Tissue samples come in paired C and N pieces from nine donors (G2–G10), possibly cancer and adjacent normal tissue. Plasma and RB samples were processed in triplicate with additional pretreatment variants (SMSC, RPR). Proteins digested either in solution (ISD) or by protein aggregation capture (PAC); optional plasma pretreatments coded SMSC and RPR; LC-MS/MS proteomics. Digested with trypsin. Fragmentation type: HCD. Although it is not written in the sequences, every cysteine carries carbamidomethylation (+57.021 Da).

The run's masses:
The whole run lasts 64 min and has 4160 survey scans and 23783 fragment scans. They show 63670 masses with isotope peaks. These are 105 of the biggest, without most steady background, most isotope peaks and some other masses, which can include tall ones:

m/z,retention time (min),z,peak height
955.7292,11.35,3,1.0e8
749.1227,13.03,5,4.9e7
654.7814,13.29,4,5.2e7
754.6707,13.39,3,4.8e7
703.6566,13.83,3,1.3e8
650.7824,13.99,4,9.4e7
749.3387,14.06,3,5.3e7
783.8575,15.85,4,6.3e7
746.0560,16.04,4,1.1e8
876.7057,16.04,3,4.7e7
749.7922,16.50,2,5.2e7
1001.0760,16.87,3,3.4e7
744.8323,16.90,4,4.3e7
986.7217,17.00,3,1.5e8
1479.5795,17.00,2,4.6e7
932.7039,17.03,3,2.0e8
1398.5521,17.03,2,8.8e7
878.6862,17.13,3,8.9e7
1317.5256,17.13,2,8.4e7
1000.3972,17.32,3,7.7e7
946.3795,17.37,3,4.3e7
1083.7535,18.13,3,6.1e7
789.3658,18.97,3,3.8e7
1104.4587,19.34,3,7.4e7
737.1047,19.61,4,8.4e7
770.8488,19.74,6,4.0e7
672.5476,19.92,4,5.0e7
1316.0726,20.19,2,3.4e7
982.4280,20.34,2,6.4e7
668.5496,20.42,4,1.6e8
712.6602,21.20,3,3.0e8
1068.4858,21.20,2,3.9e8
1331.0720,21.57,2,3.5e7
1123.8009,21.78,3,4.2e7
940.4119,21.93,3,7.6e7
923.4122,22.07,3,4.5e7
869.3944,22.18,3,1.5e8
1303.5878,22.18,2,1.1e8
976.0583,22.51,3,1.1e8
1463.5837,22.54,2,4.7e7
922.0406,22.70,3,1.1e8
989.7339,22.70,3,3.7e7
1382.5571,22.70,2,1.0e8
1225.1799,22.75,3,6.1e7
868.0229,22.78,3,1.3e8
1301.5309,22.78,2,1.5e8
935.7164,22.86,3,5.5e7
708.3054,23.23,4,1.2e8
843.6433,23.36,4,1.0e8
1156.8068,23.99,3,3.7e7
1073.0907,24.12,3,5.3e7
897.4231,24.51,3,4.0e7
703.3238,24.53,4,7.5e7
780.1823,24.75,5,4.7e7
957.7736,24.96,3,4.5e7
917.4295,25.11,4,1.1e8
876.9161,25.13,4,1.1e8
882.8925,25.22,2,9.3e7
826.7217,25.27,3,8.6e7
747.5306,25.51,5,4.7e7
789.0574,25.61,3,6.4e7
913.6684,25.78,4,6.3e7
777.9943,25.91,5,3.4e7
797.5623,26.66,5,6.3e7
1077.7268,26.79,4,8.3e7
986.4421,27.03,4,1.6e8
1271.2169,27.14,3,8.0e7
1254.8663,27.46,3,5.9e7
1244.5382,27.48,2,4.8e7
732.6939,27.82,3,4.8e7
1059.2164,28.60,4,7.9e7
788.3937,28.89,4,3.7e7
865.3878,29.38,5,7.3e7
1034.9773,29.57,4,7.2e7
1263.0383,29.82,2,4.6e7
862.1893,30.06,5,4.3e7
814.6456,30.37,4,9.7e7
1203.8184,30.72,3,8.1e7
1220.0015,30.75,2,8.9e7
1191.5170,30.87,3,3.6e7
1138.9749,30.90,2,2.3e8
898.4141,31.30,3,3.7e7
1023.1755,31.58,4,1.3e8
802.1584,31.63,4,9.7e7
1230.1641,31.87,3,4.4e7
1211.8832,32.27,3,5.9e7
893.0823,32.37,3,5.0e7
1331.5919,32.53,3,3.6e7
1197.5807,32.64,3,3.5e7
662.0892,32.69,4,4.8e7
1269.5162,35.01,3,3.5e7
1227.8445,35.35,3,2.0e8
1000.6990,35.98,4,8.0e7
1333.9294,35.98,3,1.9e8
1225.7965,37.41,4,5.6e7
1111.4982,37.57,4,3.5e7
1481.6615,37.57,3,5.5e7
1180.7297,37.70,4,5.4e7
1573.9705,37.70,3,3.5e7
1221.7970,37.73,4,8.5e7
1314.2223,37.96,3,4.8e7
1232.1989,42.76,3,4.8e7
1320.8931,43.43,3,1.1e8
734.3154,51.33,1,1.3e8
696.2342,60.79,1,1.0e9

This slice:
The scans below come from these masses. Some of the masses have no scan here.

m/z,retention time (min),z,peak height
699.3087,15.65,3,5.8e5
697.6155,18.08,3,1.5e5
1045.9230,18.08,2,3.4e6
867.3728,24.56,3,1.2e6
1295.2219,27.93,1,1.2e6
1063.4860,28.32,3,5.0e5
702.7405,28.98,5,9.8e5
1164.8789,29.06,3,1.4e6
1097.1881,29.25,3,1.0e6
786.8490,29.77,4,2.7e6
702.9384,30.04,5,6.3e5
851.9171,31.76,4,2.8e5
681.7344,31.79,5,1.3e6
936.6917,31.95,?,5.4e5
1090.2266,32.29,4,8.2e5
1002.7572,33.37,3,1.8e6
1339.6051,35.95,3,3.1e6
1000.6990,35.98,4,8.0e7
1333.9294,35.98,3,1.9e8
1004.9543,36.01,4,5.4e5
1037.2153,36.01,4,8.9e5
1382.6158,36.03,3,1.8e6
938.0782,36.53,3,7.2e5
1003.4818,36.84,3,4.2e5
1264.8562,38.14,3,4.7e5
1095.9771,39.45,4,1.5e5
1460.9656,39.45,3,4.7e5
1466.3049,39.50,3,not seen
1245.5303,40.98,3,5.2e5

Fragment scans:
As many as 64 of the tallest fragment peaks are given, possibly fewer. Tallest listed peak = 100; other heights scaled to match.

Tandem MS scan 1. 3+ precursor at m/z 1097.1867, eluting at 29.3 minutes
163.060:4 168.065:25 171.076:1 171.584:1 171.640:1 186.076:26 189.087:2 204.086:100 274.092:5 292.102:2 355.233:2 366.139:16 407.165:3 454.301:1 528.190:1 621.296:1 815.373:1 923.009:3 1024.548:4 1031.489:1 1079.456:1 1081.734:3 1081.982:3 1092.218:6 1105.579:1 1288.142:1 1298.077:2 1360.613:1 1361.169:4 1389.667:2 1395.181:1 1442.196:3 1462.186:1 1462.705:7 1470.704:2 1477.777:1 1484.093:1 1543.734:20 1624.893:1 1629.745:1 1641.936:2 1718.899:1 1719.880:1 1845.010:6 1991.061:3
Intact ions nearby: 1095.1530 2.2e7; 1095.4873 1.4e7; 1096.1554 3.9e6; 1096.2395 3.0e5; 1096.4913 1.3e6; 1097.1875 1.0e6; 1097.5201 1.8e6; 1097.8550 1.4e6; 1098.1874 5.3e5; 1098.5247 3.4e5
Top candidate: unknown

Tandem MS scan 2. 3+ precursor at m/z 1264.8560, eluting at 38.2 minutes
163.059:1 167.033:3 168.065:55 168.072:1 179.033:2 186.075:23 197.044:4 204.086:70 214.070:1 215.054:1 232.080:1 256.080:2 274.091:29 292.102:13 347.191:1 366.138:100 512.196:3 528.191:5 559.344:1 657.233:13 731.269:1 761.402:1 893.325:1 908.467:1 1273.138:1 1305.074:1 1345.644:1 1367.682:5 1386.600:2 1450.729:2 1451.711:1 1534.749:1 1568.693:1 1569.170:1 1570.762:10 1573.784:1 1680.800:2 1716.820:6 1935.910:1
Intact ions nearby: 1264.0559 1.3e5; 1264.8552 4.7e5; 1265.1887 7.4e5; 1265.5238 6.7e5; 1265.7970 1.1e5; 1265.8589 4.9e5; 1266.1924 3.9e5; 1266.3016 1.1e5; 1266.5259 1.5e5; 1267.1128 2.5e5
Top candidate: N(+2424.87)MTLFSDLVAEK
Certainty: 0.90
Runners-up: none close
Fragment matches: y3 +AEK = 347.191, y5 +LV = 559.344, y7 +SD = 761.402, y8 +F = 908.467, HexNAc-2H2O oxonium = 168.065, HexNAc-H2O oxonium = 186.075, HexNAc oxonium = 204.086, NeuAc-H2O oxonium = 274.091, NeuAc oxonium = 292.102, HexHexNAc oxonium = 366.138, HexHexNAcFuc oxonium = 512.196, Hex2HexNAc oxonium = 528.191, HexHexNAcNeuAc oxonium = 657.233, Y0 = 1367.682, Y1 = 1570.762, Y1+Fuc = 1716.820, Y3 = 1935.910

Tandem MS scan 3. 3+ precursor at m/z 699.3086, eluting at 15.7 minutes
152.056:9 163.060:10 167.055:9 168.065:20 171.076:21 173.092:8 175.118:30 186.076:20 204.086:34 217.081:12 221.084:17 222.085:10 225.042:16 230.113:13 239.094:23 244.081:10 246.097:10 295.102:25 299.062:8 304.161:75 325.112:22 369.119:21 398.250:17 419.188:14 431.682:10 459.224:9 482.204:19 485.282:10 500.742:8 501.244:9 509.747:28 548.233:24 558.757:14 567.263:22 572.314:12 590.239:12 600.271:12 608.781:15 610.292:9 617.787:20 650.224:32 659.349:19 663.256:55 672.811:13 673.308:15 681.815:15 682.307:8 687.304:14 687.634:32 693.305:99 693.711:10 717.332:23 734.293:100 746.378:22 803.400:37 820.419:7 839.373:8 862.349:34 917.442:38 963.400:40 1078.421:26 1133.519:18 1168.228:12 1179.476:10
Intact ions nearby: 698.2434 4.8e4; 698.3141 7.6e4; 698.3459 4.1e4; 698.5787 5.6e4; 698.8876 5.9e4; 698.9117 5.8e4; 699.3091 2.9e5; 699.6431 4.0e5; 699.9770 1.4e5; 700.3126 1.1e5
Top candidate: RQLSSSSGNTDTQADEDER
Certainty: 0.99
Runners-up: none close
Fragment matches: y1 +R = 175.118, y2 +E = 304.161, y3 +D = 419.188, y4 +E = 548.233, y5 +D = 663.256, y6 +A = 734.293, y7 +Q = 862.349, y7++ = 431.682, y8 +T = 963.400, y8++ = 482.204, y9 +D = 1078.421, y10 +T = 1179.476, y10++ = 590.239, b3 +RQL = 398.250, b4 +S = 485.282, b5 +S = 572.314, b6 +S = 659.349, b7 +S = 746.378, b8 +G = 803.400, b9 +N = 917.442, b9++ = 459.224, b10++ +T = 509.747, b11 +D = 1133.519, b11++ = 567.263, b12++ +T = 617.787, b13++ +Q = 681.815, b14++ +A = 717.332, b16++ +DE = 839.373, b10-H2O++ = 500.742, b12-H2O++ = 608.781, b13-H2O++ = 672.811, b13-NH3++ = 673.308, parent-H2O+++ = 693.305, int(TD) = 217.081, int(TQ) = 230.113, b10-H2O++ isotope = 501.244

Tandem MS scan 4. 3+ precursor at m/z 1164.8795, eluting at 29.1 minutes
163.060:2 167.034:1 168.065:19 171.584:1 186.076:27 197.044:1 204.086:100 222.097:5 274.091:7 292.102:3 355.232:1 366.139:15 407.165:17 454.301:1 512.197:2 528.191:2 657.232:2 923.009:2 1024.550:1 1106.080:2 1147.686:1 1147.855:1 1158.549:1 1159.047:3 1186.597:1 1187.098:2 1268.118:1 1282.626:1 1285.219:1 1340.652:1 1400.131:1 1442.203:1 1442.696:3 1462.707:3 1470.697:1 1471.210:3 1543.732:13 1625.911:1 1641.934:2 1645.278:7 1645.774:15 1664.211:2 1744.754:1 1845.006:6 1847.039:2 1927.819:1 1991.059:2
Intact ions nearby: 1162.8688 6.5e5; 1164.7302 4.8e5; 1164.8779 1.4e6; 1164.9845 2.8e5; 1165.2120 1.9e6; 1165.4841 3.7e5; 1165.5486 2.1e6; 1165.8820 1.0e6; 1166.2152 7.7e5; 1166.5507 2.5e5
Top candidate: none found

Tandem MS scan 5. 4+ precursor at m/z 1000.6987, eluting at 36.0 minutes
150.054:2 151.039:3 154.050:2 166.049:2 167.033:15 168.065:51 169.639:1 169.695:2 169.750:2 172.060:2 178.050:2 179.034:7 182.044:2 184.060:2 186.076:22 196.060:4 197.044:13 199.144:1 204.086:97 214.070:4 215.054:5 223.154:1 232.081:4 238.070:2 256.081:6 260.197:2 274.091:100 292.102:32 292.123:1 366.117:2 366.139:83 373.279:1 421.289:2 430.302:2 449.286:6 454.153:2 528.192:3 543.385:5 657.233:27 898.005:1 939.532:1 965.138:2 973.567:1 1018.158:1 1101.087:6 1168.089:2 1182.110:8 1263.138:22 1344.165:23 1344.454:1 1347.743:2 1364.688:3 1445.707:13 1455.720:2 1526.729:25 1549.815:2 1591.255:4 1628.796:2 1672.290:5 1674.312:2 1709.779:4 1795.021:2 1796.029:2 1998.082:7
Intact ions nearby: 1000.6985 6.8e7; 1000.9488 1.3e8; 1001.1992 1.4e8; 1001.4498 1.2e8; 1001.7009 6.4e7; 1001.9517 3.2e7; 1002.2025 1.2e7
Top candidate: VVLHPN(+2204.77)YSQVDIGLIK
Certainty: 0.90
Runners-up: none close
Fragment matches: y2 +IK = 260.197, y3 +L = 373.279, y4 +G = 430.302, y5 +I = 543.385, b2 +VV = 199.144, b4 +LH = 449.286, a4 = 421.289, HexNAc-2H2O oxonium = 168.065, HexNAc-H2O oxonium = 186.076, HexNAc oxonium = 204.086, NeuAc-H2O oxonium = 274.091, NeuAc oxonium = 292.102, HexHexNAc oxonium = 366.139, Hex2HexNAc oxonium = 528.192, HexHexNAcNeuAc oxonium = 657.233, Y0++ = 898.005, Y2++ = 1101.087, Y3++ = 1182.110, Y4++ = 1263.138, Y5++ = 1344.165, Y0 = 1795.021, Y1 = 1998.082, Y0 isotope = 1796.029

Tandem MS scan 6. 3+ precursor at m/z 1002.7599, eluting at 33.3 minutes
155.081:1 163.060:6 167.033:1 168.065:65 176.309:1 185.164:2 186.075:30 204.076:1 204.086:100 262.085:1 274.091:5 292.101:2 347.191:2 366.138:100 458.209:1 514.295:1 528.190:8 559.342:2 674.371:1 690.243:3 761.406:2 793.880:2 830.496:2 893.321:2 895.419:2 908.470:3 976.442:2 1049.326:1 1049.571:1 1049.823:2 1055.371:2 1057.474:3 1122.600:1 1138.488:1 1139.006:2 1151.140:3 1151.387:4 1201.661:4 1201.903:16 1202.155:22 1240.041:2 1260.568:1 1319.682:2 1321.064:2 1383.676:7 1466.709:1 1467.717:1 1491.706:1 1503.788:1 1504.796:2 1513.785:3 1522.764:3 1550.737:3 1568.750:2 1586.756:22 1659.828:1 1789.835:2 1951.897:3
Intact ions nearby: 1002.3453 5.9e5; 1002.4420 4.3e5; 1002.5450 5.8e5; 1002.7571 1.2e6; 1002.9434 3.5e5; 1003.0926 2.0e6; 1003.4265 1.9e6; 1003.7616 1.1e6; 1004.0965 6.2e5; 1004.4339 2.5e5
Top candidate: NM(+15.99)TLFSDLVAEK, glycosylated (about 1623 Da of glycan, composition uncertain)
Certainty: 0.90
Runners-up: none close
Fragment matches: y3 +AEK = 347.191, y5 +LV = 559.342, y6 +D = 674.371, y7 +S = 761.406, y8 +F = 908.470, y10 +TL = 1122.600, b2 +NM(+15.99) = 262.085, b4-H2O = 458.209, HexNAc-2H2O oxonium = 168.065, HexNAc-H2O oxonium = 186.075, HexNAc oxonium = 204.086, HexHexNAc oxonium = 366.138, Hex2HexNAc oxonium = 528.190, Y1++ = 793.880, Y2++ = 895.419, Y3++ = 976.442, Y4++ = 1057.474, Y0 = 1383.676, Y1 = 1586.756, Y2 = 1789.835, Y3 = 1951.897

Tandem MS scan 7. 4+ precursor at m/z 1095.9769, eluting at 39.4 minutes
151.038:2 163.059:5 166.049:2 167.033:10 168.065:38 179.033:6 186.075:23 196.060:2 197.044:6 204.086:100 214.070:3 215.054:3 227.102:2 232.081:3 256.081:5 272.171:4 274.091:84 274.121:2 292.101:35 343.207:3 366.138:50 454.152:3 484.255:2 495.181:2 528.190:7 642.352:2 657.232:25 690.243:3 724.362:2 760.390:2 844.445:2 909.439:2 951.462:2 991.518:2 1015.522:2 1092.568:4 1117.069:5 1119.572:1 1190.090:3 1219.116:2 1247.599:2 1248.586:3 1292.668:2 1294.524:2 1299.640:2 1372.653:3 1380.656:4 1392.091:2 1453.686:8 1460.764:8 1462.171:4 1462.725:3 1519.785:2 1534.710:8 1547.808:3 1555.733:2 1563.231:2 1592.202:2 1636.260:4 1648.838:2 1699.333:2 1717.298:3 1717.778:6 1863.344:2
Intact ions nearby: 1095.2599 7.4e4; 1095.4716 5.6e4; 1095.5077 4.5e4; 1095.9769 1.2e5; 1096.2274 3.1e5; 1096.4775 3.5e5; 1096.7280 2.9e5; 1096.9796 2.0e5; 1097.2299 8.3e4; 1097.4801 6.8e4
Top candidate: GPN(+2350.83)LTSPASITFTTGLEAPR
Certainty: 0.90
Runners-up: none close
Fragment matches: y2 +PR = 272.171, y3 +A = 343.207, y6 +GLE = 642.352, y8 +TT = 844.445, y9 +F = 991.518, y10 +T = 1092.568, y12 +SI = 1292.668, y14 +PA = 1460.764, y15 +S = 1547.808, y16 +T = 1648.838, HexNAc-2H2O oxonium = 168.065, HexNAc-H2O oxonium = 186.075, HexNAc oxonium = 204.086, NeuAc-H2O oxonium = 274.091, NeuAc oxonium = 292.101, HexHexNAc oxonium = 366.138, Hex2HexNAc oxonium = 528.190, HexHexNAcNeuAc oxonium = 657.232, Y0++ = 1015.522, Y1++ = 1117.069, Y1+Fuc++ = 1190.090, Y3++ = 1299.640, Y4++ = 1380.656

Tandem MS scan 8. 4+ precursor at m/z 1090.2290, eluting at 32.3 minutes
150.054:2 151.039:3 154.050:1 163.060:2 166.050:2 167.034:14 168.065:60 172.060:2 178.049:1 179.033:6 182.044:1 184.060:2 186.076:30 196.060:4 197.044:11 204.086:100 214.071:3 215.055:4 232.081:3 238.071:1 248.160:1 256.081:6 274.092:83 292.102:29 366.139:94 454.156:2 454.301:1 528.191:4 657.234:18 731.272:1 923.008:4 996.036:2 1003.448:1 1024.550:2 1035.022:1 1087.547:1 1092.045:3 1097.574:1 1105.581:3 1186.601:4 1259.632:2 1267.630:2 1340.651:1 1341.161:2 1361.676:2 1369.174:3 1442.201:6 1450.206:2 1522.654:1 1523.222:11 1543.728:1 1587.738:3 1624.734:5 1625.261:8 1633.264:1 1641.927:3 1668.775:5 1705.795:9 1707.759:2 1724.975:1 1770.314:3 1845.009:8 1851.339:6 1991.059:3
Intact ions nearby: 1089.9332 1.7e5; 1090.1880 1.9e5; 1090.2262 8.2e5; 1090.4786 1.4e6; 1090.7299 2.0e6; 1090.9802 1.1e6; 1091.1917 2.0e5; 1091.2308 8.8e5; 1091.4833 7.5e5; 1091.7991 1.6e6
Top candidate: none found

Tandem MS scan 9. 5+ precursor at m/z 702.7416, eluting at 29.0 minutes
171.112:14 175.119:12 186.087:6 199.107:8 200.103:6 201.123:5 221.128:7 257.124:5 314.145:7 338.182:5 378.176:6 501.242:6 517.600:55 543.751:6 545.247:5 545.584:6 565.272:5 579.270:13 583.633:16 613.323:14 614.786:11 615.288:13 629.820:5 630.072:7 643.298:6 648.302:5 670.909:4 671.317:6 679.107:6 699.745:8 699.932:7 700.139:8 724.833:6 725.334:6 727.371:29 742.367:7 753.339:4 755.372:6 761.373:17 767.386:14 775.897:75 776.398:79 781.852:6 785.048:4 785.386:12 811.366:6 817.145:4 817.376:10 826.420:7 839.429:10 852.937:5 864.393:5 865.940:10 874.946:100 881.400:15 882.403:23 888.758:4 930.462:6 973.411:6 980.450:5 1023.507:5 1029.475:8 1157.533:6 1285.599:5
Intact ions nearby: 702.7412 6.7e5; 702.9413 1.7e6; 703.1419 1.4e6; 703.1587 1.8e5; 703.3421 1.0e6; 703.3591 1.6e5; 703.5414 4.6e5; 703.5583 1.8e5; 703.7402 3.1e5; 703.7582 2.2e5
Top candidate: LSSAHNGGSAFGAAGYGGAQPTPPMPTRPVSFHER
Certainty: 0.99
Runners-up: none close
Fragment matches: y1 +R = 175.119, y10++ = 613.323, y12++ +PM = 727.371, y13++ +P = 775.897, y13+++ = 517.600, y14++ +T = 826.420, y15++ +P = 874.946, y15+++ = 583.633, y20+++ = 742.367, y21+++ +G = 761.373, y22+++ +A = 785.048, b2 +LS = 201.123, b9 = 811.366, b10 +A = 882.403, b11 +F = 1029.475, b12++ +G = 543.751, b13 +A = 1157.533, b13++ = 579.270, b14++ +A = 614.786, b15 +G = 1285.599, b15++ = 643.298, b16++ +Y = 724.833, b17++ +G = 753.339, b18++ +G = 781.852, b19++ +A = 817.376, b20++ +Q = 881.400, b22++ +PT = 980.450, y13-NH3++ = 767.386, y15-H2O++ = 865.940, y16-NH3++ = 930.462, b10-H2O = 864.393, int(PT-CO) = 171.112, int(GGA) = 186.087, int(PT) = 199.107, int(AQ) = 200.103, int(GAQ) = 257.124, int(GGAQ) = 314.145, b14++ isotope = 615.288, b16++ isotope = 725.334, y13++ isotope = 776.398

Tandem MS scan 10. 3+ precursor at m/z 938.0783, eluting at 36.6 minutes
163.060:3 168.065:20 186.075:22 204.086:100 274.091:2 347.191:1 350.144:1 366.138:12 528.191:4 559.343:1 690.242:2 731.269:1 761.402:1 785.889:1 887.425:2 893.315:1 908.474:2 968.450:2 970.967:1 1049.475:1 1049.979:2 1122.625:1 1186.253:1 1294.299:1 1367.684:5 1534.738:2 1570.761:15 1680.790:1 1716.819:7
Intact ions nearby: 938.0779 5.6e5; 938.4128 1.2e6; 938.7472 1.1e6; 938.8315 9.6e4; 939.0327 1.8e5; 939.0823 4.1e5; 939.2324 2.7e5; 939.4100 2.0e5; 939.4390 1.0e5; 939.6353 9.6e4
Top candidate: N(+1444.53)MTLFSDLVAEK
Certainty: 0.90
Runners-up: none close
Fragment matches: y3 +AEK = 347.191, y5 +LV = 559.343, y7 +SD = 761.402, y8 +F = 908.474, HexNAc-2H2O oxonium = 168.065, HexNAc-H2O oxonium = 186.075, HexNAc oxonium = 204.086, HexHexNAc oxonium = 366.138, Hex2HexNAc oxonium = 528.191, Y1++ = 785.889, Y2++ = 887.425, Y3++ = 968.450, Y4++ = 1049.475, Y0 = 1367.684, Y1 = 1570.761, Y1+Fuc = 1716.819, Y4++ isotope = 1049.979

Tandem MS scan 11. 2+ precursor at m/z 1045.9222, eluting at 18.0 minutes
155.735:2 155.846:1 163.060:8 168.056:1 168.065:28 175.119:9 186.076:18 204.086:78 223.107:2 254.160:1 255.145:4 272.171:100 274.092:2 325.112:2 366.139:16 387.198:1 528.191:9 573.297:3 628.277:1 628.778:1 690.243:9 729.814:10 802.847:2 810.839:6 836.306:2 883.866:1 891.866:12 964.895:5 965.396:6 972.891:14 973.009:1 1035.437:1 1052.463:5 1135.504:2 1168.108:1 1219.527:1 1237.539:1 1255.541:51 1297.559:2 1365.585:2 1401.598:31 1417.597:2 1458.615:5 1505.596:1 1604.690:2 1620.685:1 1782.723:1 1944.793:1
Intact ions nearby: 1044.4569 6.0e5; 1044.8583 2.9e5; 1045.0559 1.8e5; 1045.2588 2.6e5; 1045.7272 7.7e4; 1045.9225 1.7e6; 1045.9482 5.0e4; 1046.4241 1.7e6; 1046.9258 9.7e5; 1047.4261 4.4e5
Top candidate: SYN(+1038.38)DSVDPR
Certainty: 0.90
Runners-up: none close
Fragment matches: y1 +R = 175.119, y2 +P = 272.171, y3 +D = 387.198, y5 +SV = 573.297, y2-H2O = 254.160, y2-NH3 = 255.145, a2 = 223.107, HexNAc-2H2O oxonium = 168.065, HexNAc-H2O oxonium = 186.076, HexNAc oxonium = 204.086, HexHexNAc oxonium = 366.139, Hex2HexNAc oxonium = 528.191, Y1++ = 628.277, Y2++ = 729.814, Y2+Fuc++ = 802.847, Y3++ = 810.839, Y4++ = 891.866, Y5++ = 972.891, Y0 = 1052.463, Y1 = 1255.541, Y1+Fuc = 1401.598, Y2 = 1458.615, Y2+Fuc = 1604.690, Y3 = 1620.685, Y4 = 1782.723, Y5 = 1944.793, Y1++ isotope = 628.778

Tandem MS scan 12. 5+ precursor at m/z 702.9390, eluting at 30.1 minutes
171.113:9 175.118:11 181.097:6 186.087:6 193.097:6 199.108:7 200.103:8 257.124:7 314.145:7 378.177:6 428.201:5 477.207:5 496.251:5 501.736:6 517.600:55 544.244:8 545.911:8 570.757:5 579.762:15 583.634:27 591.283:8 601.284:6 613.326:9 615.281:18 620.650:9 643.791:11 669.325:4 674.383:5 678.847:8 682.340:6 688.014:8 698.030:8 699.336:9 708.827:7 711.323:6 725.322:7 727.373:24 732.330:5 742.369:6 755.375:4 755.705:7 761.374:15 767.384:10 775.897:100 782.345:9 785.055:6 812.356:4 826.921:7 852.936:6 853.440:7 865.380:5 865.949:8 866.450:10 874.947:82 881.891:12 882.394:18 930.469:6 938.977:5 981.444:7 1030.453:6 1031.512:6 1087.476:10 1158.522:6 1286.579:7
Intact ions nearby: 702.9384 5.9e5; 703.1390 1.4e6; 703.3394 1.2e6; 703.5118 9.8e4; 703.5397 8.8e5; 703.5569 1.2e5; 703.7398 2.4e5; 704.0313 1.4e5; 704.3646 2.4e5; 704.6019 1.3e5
Against scan 9, the neutral mass is about 0.99 Da heavier. The peaks in common include scan 9's y12++, y13++, y13+++, y15++, y15+++, y20+++, y21+++ and y22+++. Shifted by that mass, divided by the ion's charge: that scan's b9 to 812.356, b11 to 1030.453, b12++ to 544.244, b13 to 1158.522, b13++ to 579.762.
Top candidate: LSSAHN(+0.98)GGSAFGAAGYGGAQPTPPMPTRPVSFHER
Certainty: 0.90
Runners-up: none close
Fragment matches: y1 +R = 175.118, y10++ = 613.326, y11++ +M = 678.847, y12++ +P = 727.373, y13++ +P = 775.897, y13+++ = 517.600, y15++ +PT = 874.947, y15+++ = 583.634, y16++ +Q = 938.977, y19++ +GGA = 1031.512, y19+++ = 688.014, y20+++ +Y = 742.369, y21+++ +G = 761.374, y22+++ +A = 785.055, b5 = 496.251, b8 +N(+0.98)GG = 725.322, b9 +S = 812.356, b11 +AF = 1030.453, b12 +G = 1087.476, b12++ = 544.244, b13 +A = 1158.522, b13++ = 579.762, b14++ +A = 615.281, b15 +G = 1286.579, b15++ = 643.791, b18++ +YGG = 782.345, b20++ +AQ = 881.891, y13-NH3++ = 767.384, y15-H2O++ = 865.949, y16-NH3++ = 930.469, b10-H2O = 865.380, b13-H2O++ = 570.757, parent-H2O^5 = 699.336, int(PT-CO) = 171.113, int(PT-H2O) = 181.097, int(GGA) = 186.087, int(PT) = 199.108, int(AQ) = 200.103, int(GAQ) = 257.124, int(GGAQ) = 314.145, y15-H2O++ isotope = 866.450, b20++ isotope = 882.394

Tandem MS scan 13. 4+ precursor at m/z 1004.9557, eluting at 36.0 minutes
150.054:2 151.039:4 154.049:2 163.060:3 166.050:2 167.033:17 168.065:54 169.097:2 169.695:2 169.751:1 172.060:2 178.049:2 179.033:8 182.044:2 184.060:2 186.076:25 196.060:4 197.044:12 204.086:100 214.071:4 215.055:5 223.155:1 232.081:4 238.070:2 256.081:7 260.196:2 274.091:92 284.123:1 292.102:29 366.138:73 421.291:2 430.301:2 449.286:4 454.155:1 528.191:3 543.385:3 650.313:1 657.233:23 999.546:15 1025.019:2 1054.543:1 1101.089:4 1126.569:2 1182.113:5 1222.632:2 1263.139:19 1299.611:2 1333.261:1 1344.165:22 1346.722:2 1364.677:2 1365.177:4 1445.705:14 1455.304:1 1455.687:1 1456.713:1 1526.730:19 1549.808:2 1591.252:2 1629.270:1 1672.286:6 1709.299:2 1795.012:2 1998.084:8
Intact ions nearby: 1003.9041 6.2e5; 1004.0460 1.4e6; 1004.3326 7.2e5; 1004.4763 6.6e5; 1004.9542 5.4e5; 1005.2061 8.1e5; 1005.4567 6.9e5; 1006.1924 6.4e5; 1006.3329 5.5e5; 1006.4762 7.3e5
Top candidate: VVLHPNYSQVDIGLIK, glycosylated (about 2222 Da of glycan, composition uncertain)
Certainty: 0.90
Runners-up: none close
Fragment matches: y2 +IK = 260.196, y4 +GL = 430.301, y5 +I = 543.385, y12 = 1346.722, b4 = 449.286, a4 = 421.291, HexNAc-2H2O oxonium = 168.065, HexNAc-H2O oxonium = 186.076, HexNAc oxonium = 204.086, NeuAc-H2O oxonium = 274.091, NeuAc oxonium = 292.102, HexHexNAc oxonium = 366.138, Hex2HexNAc oxonium = 528.191, HexHexNAcNeuAc oxonium = 657.233, Y1++ = 999.546, Y2++ = 1101.089, Y3++ = 1182.113, Y4++ = 1263.139, Y5++ = 1344.165, Y0 = 1795.012, Y1 = 1998.084

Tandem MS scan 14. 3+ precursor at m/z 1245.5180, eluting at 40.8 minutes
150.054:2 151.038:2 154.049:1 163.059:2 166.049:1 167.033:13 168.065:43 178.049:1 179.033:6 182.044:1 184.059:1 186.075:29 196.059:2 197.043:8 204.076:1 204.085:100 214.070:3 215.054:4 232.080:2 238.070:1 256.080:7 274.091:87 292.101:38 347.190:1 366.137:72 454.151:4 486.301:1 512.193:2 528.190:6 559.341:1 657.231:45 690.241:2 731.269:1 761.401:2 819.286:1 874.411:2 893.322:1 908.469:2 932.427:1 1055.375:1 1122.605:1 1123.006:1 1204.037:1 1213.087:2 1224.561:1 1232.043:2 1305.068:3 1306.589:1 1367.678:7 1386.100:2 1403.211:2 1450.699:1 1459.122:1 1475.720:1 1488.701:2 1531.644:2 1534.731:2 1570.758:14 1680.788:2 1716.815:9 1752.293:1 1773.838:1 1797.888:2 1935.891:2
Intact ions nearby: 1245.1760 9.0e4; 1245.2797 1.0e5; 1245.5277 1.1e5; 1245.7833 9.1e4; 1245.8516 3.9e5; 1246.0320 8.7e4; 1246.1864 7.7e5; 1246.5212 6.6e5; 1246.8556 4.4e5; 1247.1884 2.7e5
Top candidate: NMTLFSDLVAEK carrying about 2367 Da of N-glycan of unsettled composition
Certainty: 0.90
Runners-up: none close
Fragment matches: y3 +AEK = 347.190, y5 +LV = 559.341, y7 +SD = 761.401, y8 +F = 908.469, y10 +TL = 1122.605, HexNAc-2H2O oxonium = 168.065, HexNAc-H2O oxonium = 186.075, HexNAc oxonium = 204.085, NeuAc-H2O oxonium = 274.091, NeuAc oxonium = 292.101, HexHexNAc oxonium = 366.137, Hex2HexNAc oxonium = 528.190, HexHexNAcNeuAc oxonium = 657.231, Y0 = 1367.678, Y1 = 1570.758, Y2 = 1773.838, Y3 = 1935.891

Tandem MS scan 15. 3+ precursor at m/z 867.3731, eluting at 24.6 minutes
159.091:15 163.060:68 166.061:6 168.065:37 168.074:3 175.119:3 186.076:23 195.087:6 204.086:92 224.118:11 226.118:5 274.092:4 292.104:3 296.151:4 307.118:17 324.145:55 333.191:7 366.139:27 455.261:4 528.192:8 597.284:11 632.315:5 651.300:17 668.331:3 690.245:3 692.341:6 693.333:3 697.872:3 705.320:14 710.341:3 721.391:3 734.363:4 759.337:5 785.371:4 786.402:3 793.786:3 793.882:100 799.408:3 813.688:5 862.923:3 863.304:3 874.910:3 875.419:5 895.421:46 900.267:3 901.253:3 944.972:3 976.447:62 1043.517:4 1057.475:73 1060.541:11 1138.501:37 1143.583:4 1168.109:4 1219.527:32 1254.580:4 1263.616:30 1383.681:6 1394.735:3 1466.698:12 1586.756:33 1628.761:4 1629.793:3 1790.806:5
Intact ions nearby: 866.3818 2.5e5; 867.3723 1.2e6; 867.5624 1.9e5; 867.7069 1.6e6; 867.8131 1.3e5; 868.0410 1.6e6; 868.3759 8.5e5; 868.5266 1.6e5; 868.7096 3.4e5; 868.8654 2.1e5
Top candidate: WHPQNSTSIWK, glycosylated (about 1216 Da of glycan, composition uncertain)
Certainty: 0.90
Runners-up: none close
Fragment matches: y2 +WK = 333.191, y6 = 721.391, y9 +PQN = 1060.541, b2 +WH = 324.145, y9-NH3 = 1043.517, a2 = 296.151, HexNAc-2H2O oxonium = 168.065, HexNAc-H2O oxonium = 186.076, HexNAc oxonium = 204.086, HexHexNAc oxonium = 366.139, Hex2HexNAc oxonium = 528.192, Y2+++ = 597.284, Y3+++ = 651.300, Y0++ = 692.341, Y4+++ = 705.320, Y5+++ = 759.337, Y1++ = 793.882, Y2++ = 895.421, Y3++ = 976.447, Y4++ = 1057.475, Y5++ = 1138.501, Y0 = 1383.681, Y1 = 1586.756, int(PQ) = 226.118, imm(W) = 159.091

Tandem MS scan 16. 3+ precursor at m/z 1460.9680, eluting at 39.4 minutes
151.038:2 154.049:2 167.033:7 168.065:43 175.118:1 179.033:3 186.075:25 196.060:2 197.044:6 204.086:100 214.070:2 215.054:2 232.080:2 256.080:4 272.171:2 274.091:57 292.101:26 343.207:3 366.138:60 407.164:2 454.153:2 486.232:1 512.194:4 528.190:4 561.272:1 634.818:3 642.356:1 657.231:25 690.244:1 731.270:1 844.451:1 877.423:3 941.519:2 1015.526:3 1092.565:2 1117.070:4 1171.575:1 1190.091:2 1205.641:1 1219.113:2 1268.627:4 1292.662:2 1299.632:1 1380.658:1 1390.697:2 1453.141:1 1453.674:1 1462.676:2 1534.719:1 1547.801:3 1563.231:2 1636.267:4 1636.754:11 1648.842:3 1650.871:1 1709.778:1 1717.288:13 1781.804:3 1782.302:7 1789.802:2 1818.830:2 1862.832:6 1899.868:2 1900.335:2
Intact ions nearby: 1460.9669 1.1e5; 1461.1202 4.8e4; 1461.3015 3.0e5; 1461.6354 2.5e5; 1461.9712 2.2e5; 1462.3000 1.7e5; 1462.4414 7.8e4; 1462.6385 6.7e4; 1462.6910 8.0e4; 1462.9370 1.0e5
Top candidate: GPN(+2350.83)LTSPASITFTTGLEAPR
Certainty: 0.90
Runners-up: none close
Fragment matches: y1 +R = 175.118, y2 +P = 272.171, y3 +A = 343.207, y6 +GLE = 642.356, y8 +TT = 844.451, y10 +TF = 1092.565, y11 +I = 1205.641, y12 +S = 1292.662, y15 +SPA = 1547.801, y16 +T = 1648.842, HexNAc-2H2O oxonium = 168.065, HexNAc-H2O oxonium = 186.075, HexNAc oxonium = 204.086, NeuAc-H2O oxonium = 274.091, NeuAc oxonium = 292.101, HexHexNAc oxonium = 366.138, HexHexNAcFuc oxonium = 512.194, Hex2HexNAc oxonium = 528.190, HexHexNAcNeuAc oxonium = 657.231, Y0++ = 1015.526, Y1++ = 1117.070, Y1+Fuc++ = 1190.091, Y3++ = 1299.632, Y4++ = 1380.658

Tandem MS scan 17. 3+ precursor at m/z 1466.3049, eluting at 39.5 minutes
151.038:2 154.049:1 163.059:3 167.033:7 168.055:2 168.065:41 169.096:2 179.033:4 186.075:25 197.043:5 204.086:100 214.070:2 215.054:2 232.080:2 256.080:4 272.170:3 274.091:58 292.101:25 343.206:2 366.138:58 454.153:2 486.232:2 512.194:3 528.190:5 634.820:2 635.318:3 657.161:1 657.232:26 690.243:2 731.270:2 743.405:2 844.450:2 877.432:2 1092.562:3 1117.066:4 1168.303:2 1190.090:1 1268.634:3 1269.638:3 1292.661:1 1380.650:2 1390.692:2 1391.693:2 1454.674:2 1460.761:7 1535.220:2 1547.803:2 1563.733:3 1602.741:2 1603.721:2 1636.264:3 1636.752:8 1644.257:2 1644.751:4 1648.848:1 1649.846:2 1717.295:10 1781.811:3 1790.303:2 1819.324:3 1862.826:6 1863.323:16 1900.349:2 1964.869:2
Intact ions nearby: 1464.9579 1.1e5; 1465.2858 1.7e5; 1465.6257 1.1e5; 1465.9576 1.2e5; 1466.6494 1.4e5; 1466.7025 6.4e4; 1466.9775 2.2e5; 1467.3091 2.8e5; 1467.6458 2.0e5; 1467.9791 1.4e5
Top candidate: GPNLTSPASITFTTGLEAPR, glycosylated (about 2367 Da of glycan, composition uncertain)
Certainty: 0.90
Runners-up: none close
Fragment matches: y2 +PR = 272.170, y3 +A = 343.206, y7 = 743.405, y8 +T = 844.450, y10 +TF = 1092.562, y12 +SI = 1292.661, y14 +PA = 1460.761, y15 +S = 1547.803, y16 +T = 1648.848, b13-H2O = 1269.638, HexNAc-2H2O oxonium = 168.065, HexNAc-H2O oxonium = 186.075, HexNAc oxonium = 204.086, NeuAc-H2O oxonium = 274.091, NeuAc oxonium = 292.101, HexHexNAc oxonium = 366.138, Hex2HexNAc oxonium = 528.190, HexHexNAcNeuAc oxonium = 657.232, Y1++ = 1117.066, Y4++ = 1380.650, int(PA) = 169.096, y16 isotope = 1649.846

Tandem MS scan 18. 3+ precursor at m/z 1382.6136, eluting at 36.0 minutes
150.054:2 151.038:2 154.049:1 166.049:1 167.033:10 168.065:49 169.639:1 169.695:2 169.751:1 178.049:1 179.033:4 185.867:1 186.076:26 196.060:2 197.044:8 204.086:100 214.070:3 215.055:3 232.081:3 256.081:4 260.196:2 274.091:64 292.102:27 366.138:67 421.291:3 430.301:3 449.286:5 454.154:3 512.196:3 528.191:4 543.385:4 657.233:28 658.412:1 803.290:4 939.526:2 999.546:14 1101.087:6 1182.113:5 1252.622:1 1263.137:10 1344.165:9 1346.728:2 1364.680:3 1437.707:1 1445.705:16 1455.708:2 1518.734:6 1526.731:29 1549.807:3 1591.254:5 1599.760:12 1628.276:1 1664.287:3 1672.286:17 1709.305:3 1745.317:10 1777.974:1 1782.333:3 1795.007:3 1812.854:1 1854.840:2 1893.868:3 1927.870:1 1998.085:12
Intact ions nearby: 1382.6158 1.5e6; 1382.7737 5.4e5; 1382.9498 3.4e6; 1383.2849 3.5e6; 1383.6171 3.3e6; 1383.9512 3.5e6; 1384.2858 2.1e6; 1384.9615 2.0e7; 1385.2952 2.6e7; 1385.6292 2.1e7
Top candidate: VVLHPN(+2350.83)YSQVDIGLIK
Certainty: 0.90
Runners-up: none close
Fragment matches: y2 +IK = 260.196, y4 +GL = 430.301, y5 +I = 543.385, y6 +D = 658.412, y12 = 1346.728, b4 = 449.286, b11 = 1252.622, a4 = 421.291, HexNAc-2H2O oxonium = 168.065, HexNAc-H2O oxonium = 186.076, HexNAc oxonium = 204.086, NeuAc-H2O oxonium = 274.091, NeuAc oxonium = 292.102, HexHexNAc oxonium = 366.138, HexHexNAcFuc oxonium = 512.196, Hex2HexNAc oxonium = 528.191, HexHexNAcNeuAc oxonium = 657.233, Y1++ = 999.546, Y2++ = 1101.087, Y3++ = 1182.113, Y4++ = 1263.137, Y5++ = 1344.165, Y0 = 1795.007, Y1 = 1998.085

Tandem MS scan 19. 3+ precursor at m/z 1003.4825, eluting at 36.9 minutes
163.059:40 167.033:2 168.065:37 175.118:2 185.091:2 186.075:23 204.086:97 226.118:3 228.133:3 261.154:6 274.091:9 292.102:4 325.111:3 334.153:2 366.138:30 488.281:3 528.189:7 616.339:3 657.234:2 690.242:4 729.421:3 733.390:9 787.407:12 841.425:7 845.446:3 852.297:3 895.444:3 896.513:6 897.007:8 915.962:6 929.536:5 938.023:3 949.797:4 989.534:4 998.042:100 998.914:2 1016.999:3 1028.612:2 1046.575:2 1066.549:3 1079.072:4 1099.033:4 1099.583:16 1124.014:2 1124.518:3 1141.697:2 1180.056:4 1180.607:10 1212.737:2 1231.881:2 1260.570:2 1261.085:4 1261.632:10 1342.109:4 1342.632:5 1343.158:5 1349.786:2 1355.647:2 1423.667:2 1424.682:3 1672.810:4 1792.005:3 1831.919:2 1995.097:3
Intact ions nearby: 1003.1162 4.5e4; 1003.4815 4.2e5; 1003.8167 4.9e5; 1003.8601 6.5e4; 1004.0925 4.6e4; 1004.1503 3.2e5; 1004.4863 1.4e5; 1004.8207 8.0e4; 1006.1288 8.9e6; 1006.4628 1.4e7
Top candidate: INNTHALVSLLQNLNK plus an N-glycan near 1216 Da; its composition is open
Certainty: 0.90
Runners-up: none close
Fragment matches: y2 +NK = 261.154, y4 +NL = 488.281, y5 +Q = 616.339, y6 +L = 729.421, y8 +SL = 929.536, y9 +V = 1028.612, y10 +L = 1141.697, y11 +A = 1212.737, y12 +H = 1349.786, b2 +IN = 228.133, b8-H2O = 845.446, b10-NH3 = 1046.575, HexNAc-2H2O oxonium = 168.065, HexNAc-H2O oxonium = 186.075, HexNAc oxonium = 204.086, HexHexNAc oxonium = 366.138, Hex2HexNAc oxonium = 528.189, Y2+++ = 733.390, Y3+++ = 787.407, Y4+++ = 841.425, Y5+++ = 895.444, Y0++ = 896.513, Y1++ = 998.042, Y2++ = 1099.583, Y3++ = 1180.607, Y4++ = 1261.632, Y0 = 1792.005, Y1 = 1995.097, Y0++ isotope = 897.007

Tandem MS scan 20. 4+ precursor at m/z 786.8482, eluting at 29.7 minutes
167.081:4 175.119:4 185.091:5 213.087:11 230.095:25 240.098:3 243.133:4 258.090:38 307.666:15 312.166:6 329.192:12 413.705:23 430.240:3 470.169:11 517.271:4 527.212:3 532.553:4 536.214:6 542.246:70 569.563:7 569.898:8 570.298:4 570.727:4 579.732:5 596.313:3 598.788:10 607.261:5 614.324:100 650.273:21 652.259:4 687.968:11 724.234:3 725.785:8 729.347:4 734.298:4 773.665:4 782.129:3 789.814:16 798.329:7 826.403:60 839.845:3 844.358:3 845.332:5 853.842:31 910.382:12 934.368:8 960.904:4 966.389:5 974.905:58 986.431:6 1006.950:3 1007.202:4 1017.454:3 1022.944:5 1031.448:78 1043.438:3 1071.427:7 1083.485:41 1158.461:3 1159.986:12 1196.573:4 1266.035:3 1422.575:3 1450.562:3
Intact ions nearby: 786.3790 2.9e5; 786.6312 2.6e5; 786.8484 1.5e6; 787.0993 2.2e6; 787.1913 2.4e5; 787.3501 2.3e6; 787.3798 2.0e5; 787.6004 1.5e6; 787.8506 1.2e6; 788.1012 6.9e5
Top candidate: CSCCRPLHSYEQQLELPCPDPSTPGR
Certainty: 0.99
Runners-up: none close
Fragment matches: y1 +R = 175.119, y3 +PG = 329.192, y4 +T = 430.240, y5 +S = 517.271, y6 +P = 614.324, y6++ = 307.666, y7 +D = 729.347, y8 +P = 826.403, y8++ = 413.705, y9 +C = 986.431, y10 +P = 1083.485, y10++ = 542.246, y11 +L = 1196.573, y11++ = 598.788, b5 = 724.234, b7 +PL = 934.368, b8 +H = 1071.427, b8++ = 536.214, b9 +S = 1158.461, b9++ = 579.732, b11 +YE = 1450.562, b11++ = 725.785, b12++ +Q = 789.814, b13++ +Q = 853.842, b13+++ = 569.563, b14++ +L = 910.382, b14+++ = 607.261, b15++ +E = 974.905, b15+++ = 650.273, b16++ +L = 1031.448, b16+++ = 687.968, b18++ +PC = 1159.986, b18+++ = 773.665, b20++ +PD = 1266.035, b20+++ = 844.358, y3-NH3 = 312.166, y6-H2O = 596.313, b8-H2O++ = 527.212, b9-H2O++ = 570.727, b10-H2O++ = 652.259, b13-NH3++ = 845.332, b15-NH3++ = 966.389, b16-NH3++ = 1022.944, a11 = 1422.575, int(PS-H2O) = 167.081, int(PS) = 185.091, int(PD) = 213.087, int(PC-CO) = 230.095, int(LE) = 243.133, int(PC) = 258.090, int(PCPD) = 470.169, b13+++ isotope = 569.898

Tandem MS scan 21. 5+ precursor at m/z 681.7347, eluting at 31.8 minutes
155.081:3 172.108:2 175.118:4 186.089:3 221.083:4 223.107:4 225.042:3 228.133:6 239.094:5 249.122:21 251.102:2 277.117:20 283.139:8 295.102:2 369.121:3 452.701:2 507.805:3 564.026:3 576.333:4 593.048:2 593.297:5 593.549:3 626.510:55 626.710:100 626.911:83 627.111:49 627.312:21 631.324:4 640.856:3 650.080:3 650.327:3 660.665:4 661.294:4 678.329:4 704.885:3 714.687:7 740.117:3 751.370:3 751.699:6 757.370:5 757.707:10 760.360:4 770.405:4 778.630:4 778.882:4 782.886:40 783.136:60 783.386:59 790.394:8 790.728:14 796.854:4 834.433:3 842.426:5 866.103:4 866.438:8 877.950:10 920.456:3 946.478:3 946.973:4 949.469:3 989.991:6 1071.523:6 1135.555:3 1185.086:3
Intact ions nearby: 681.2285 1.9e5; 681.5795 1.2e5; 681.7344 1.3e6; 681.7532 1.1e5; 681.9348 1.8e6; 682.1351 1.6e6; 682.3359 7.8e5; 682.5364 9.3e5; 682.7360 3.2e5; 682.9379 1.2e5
Top candidate: FEPGQSYAGVVQYSHSQMQEHVSLRSPSIR
Certainty: 0.99
Runners-up: none close
Fragment matches: y1 +R = 175.118, y9++ = 507.805, y10++ +H = 576.333, y11++ +E = 640.856, y12++ +Q = 704.885, y13++ +M = 770.405, y14++ +Q = 834.433, y15++ +S = 877.950, y16++ +H = 946.478, y16+++ = 631.324, y17++ +S = 989.991, y18++ +Y = 1071.523, y18+++ = 714.687, y19+++ +Q = 757.370, y20++ +V = 1185.086, y20+++ = 790.394, y22+++ +GV = 842.426, y23+++ +A = 866.103, y24+++ +Y = 920.456, y25+++ +S = 949.469, y28^5 +PGQ = 626.510, b2 +FE = 277.117, y4-NH3++ = 228.133, a2 = 249.122, parent-NH3^5 = 678.329, parent+++ = 1135.555, y28^5 isotope = 626.710, y28^5 2nd isotope = 626.911, y28^5 3rd isotope = 627.111, y19+++ isotope = 757.707, y20+++ isotope = 790.728, y23+++ isotope = 866.438, y16++ isotope = 946.973

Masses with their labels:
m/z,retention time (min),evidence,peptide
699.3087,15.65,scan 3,RQLSSSSGNTDTQADEDER
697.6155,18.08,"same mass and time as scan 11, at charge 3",SYN(+1038.38)DSVDPR
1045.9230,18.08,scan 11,SYN(+1038.38)DSVDPR
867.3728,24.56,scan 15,"WHPQNSTSIWK with an N-glycan of about 1216 Da, composition not settled"
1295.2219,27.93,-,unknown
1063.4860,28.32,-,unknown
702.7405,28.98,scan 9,LSSAHNGGSAFGAAGYGGAQPTPPMPTRPVSFHER
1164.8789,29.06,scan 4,unknown
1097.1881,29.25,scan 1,unknown
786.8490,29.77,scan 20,CSCCRPLHSYEQQLELPCPDPSTPGR
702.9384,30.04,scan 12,LSSAHN(+0.98)GGSAFGAAGYGGAQPTPPMPTRPVSFHER
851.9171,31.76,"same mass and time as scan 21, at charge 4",FEPGQSYAGVVQYSHSQMQEHVSLRSPSIR
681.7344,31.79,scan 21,FEPGQSYAGVVQYSHSQMQEHVSLRSPSIR
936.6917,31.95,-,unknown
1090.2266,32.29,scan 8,unknown
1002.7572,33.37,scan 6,NM(+15.99)TLFSDLVAEK carrying about 1623 Da of N-glycan of unsettled composition
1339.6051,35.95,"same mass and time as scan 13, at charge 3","VVLHPNYSQVDIGLIK with an N-glycan of about 2222 Da, composition not settled"
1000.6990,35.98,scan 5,VVLHPN(+2204.77)YSQVDIGLIK
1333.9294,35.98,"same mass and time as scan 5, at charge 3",VVLHPN(+2204.77)YSQVDIGLIK
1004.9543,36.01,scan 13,"VVLHPNYSQVDIGLIK with an N-glycan of about 2222 Da, composition not settled"
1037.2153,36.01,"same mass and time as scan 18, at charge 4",VVLHPN(+2350.83)YSQVDIGLIK
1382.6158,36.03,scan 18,VVLHPN(+2350.83)YSQVDIGLIK
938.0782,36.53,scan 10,N(+1444.53)MTLFSDLVAEK
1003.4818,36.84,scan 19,"INNTHALVSLLQNLNK, glycosylated (about 1216 Da of glycan, composition uncertain)"
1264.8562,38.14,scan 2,N(+2424.87)MTLFSDLVAEK
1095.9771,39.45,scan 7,GPN(+2350.83)LTSPASITFTTGLEAPR
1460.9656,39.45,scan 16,GPN(+2350.83)LTSPASITFTTGLEAPR
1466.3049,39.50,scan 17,"GPNLTSPASITFTTGLEAPR with an N-glycan of about 2367 Da, composition not settled"
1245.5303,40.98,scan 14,"NMTLFSDLVAEK with an N-glycan of about 2367 Da, composition not settled"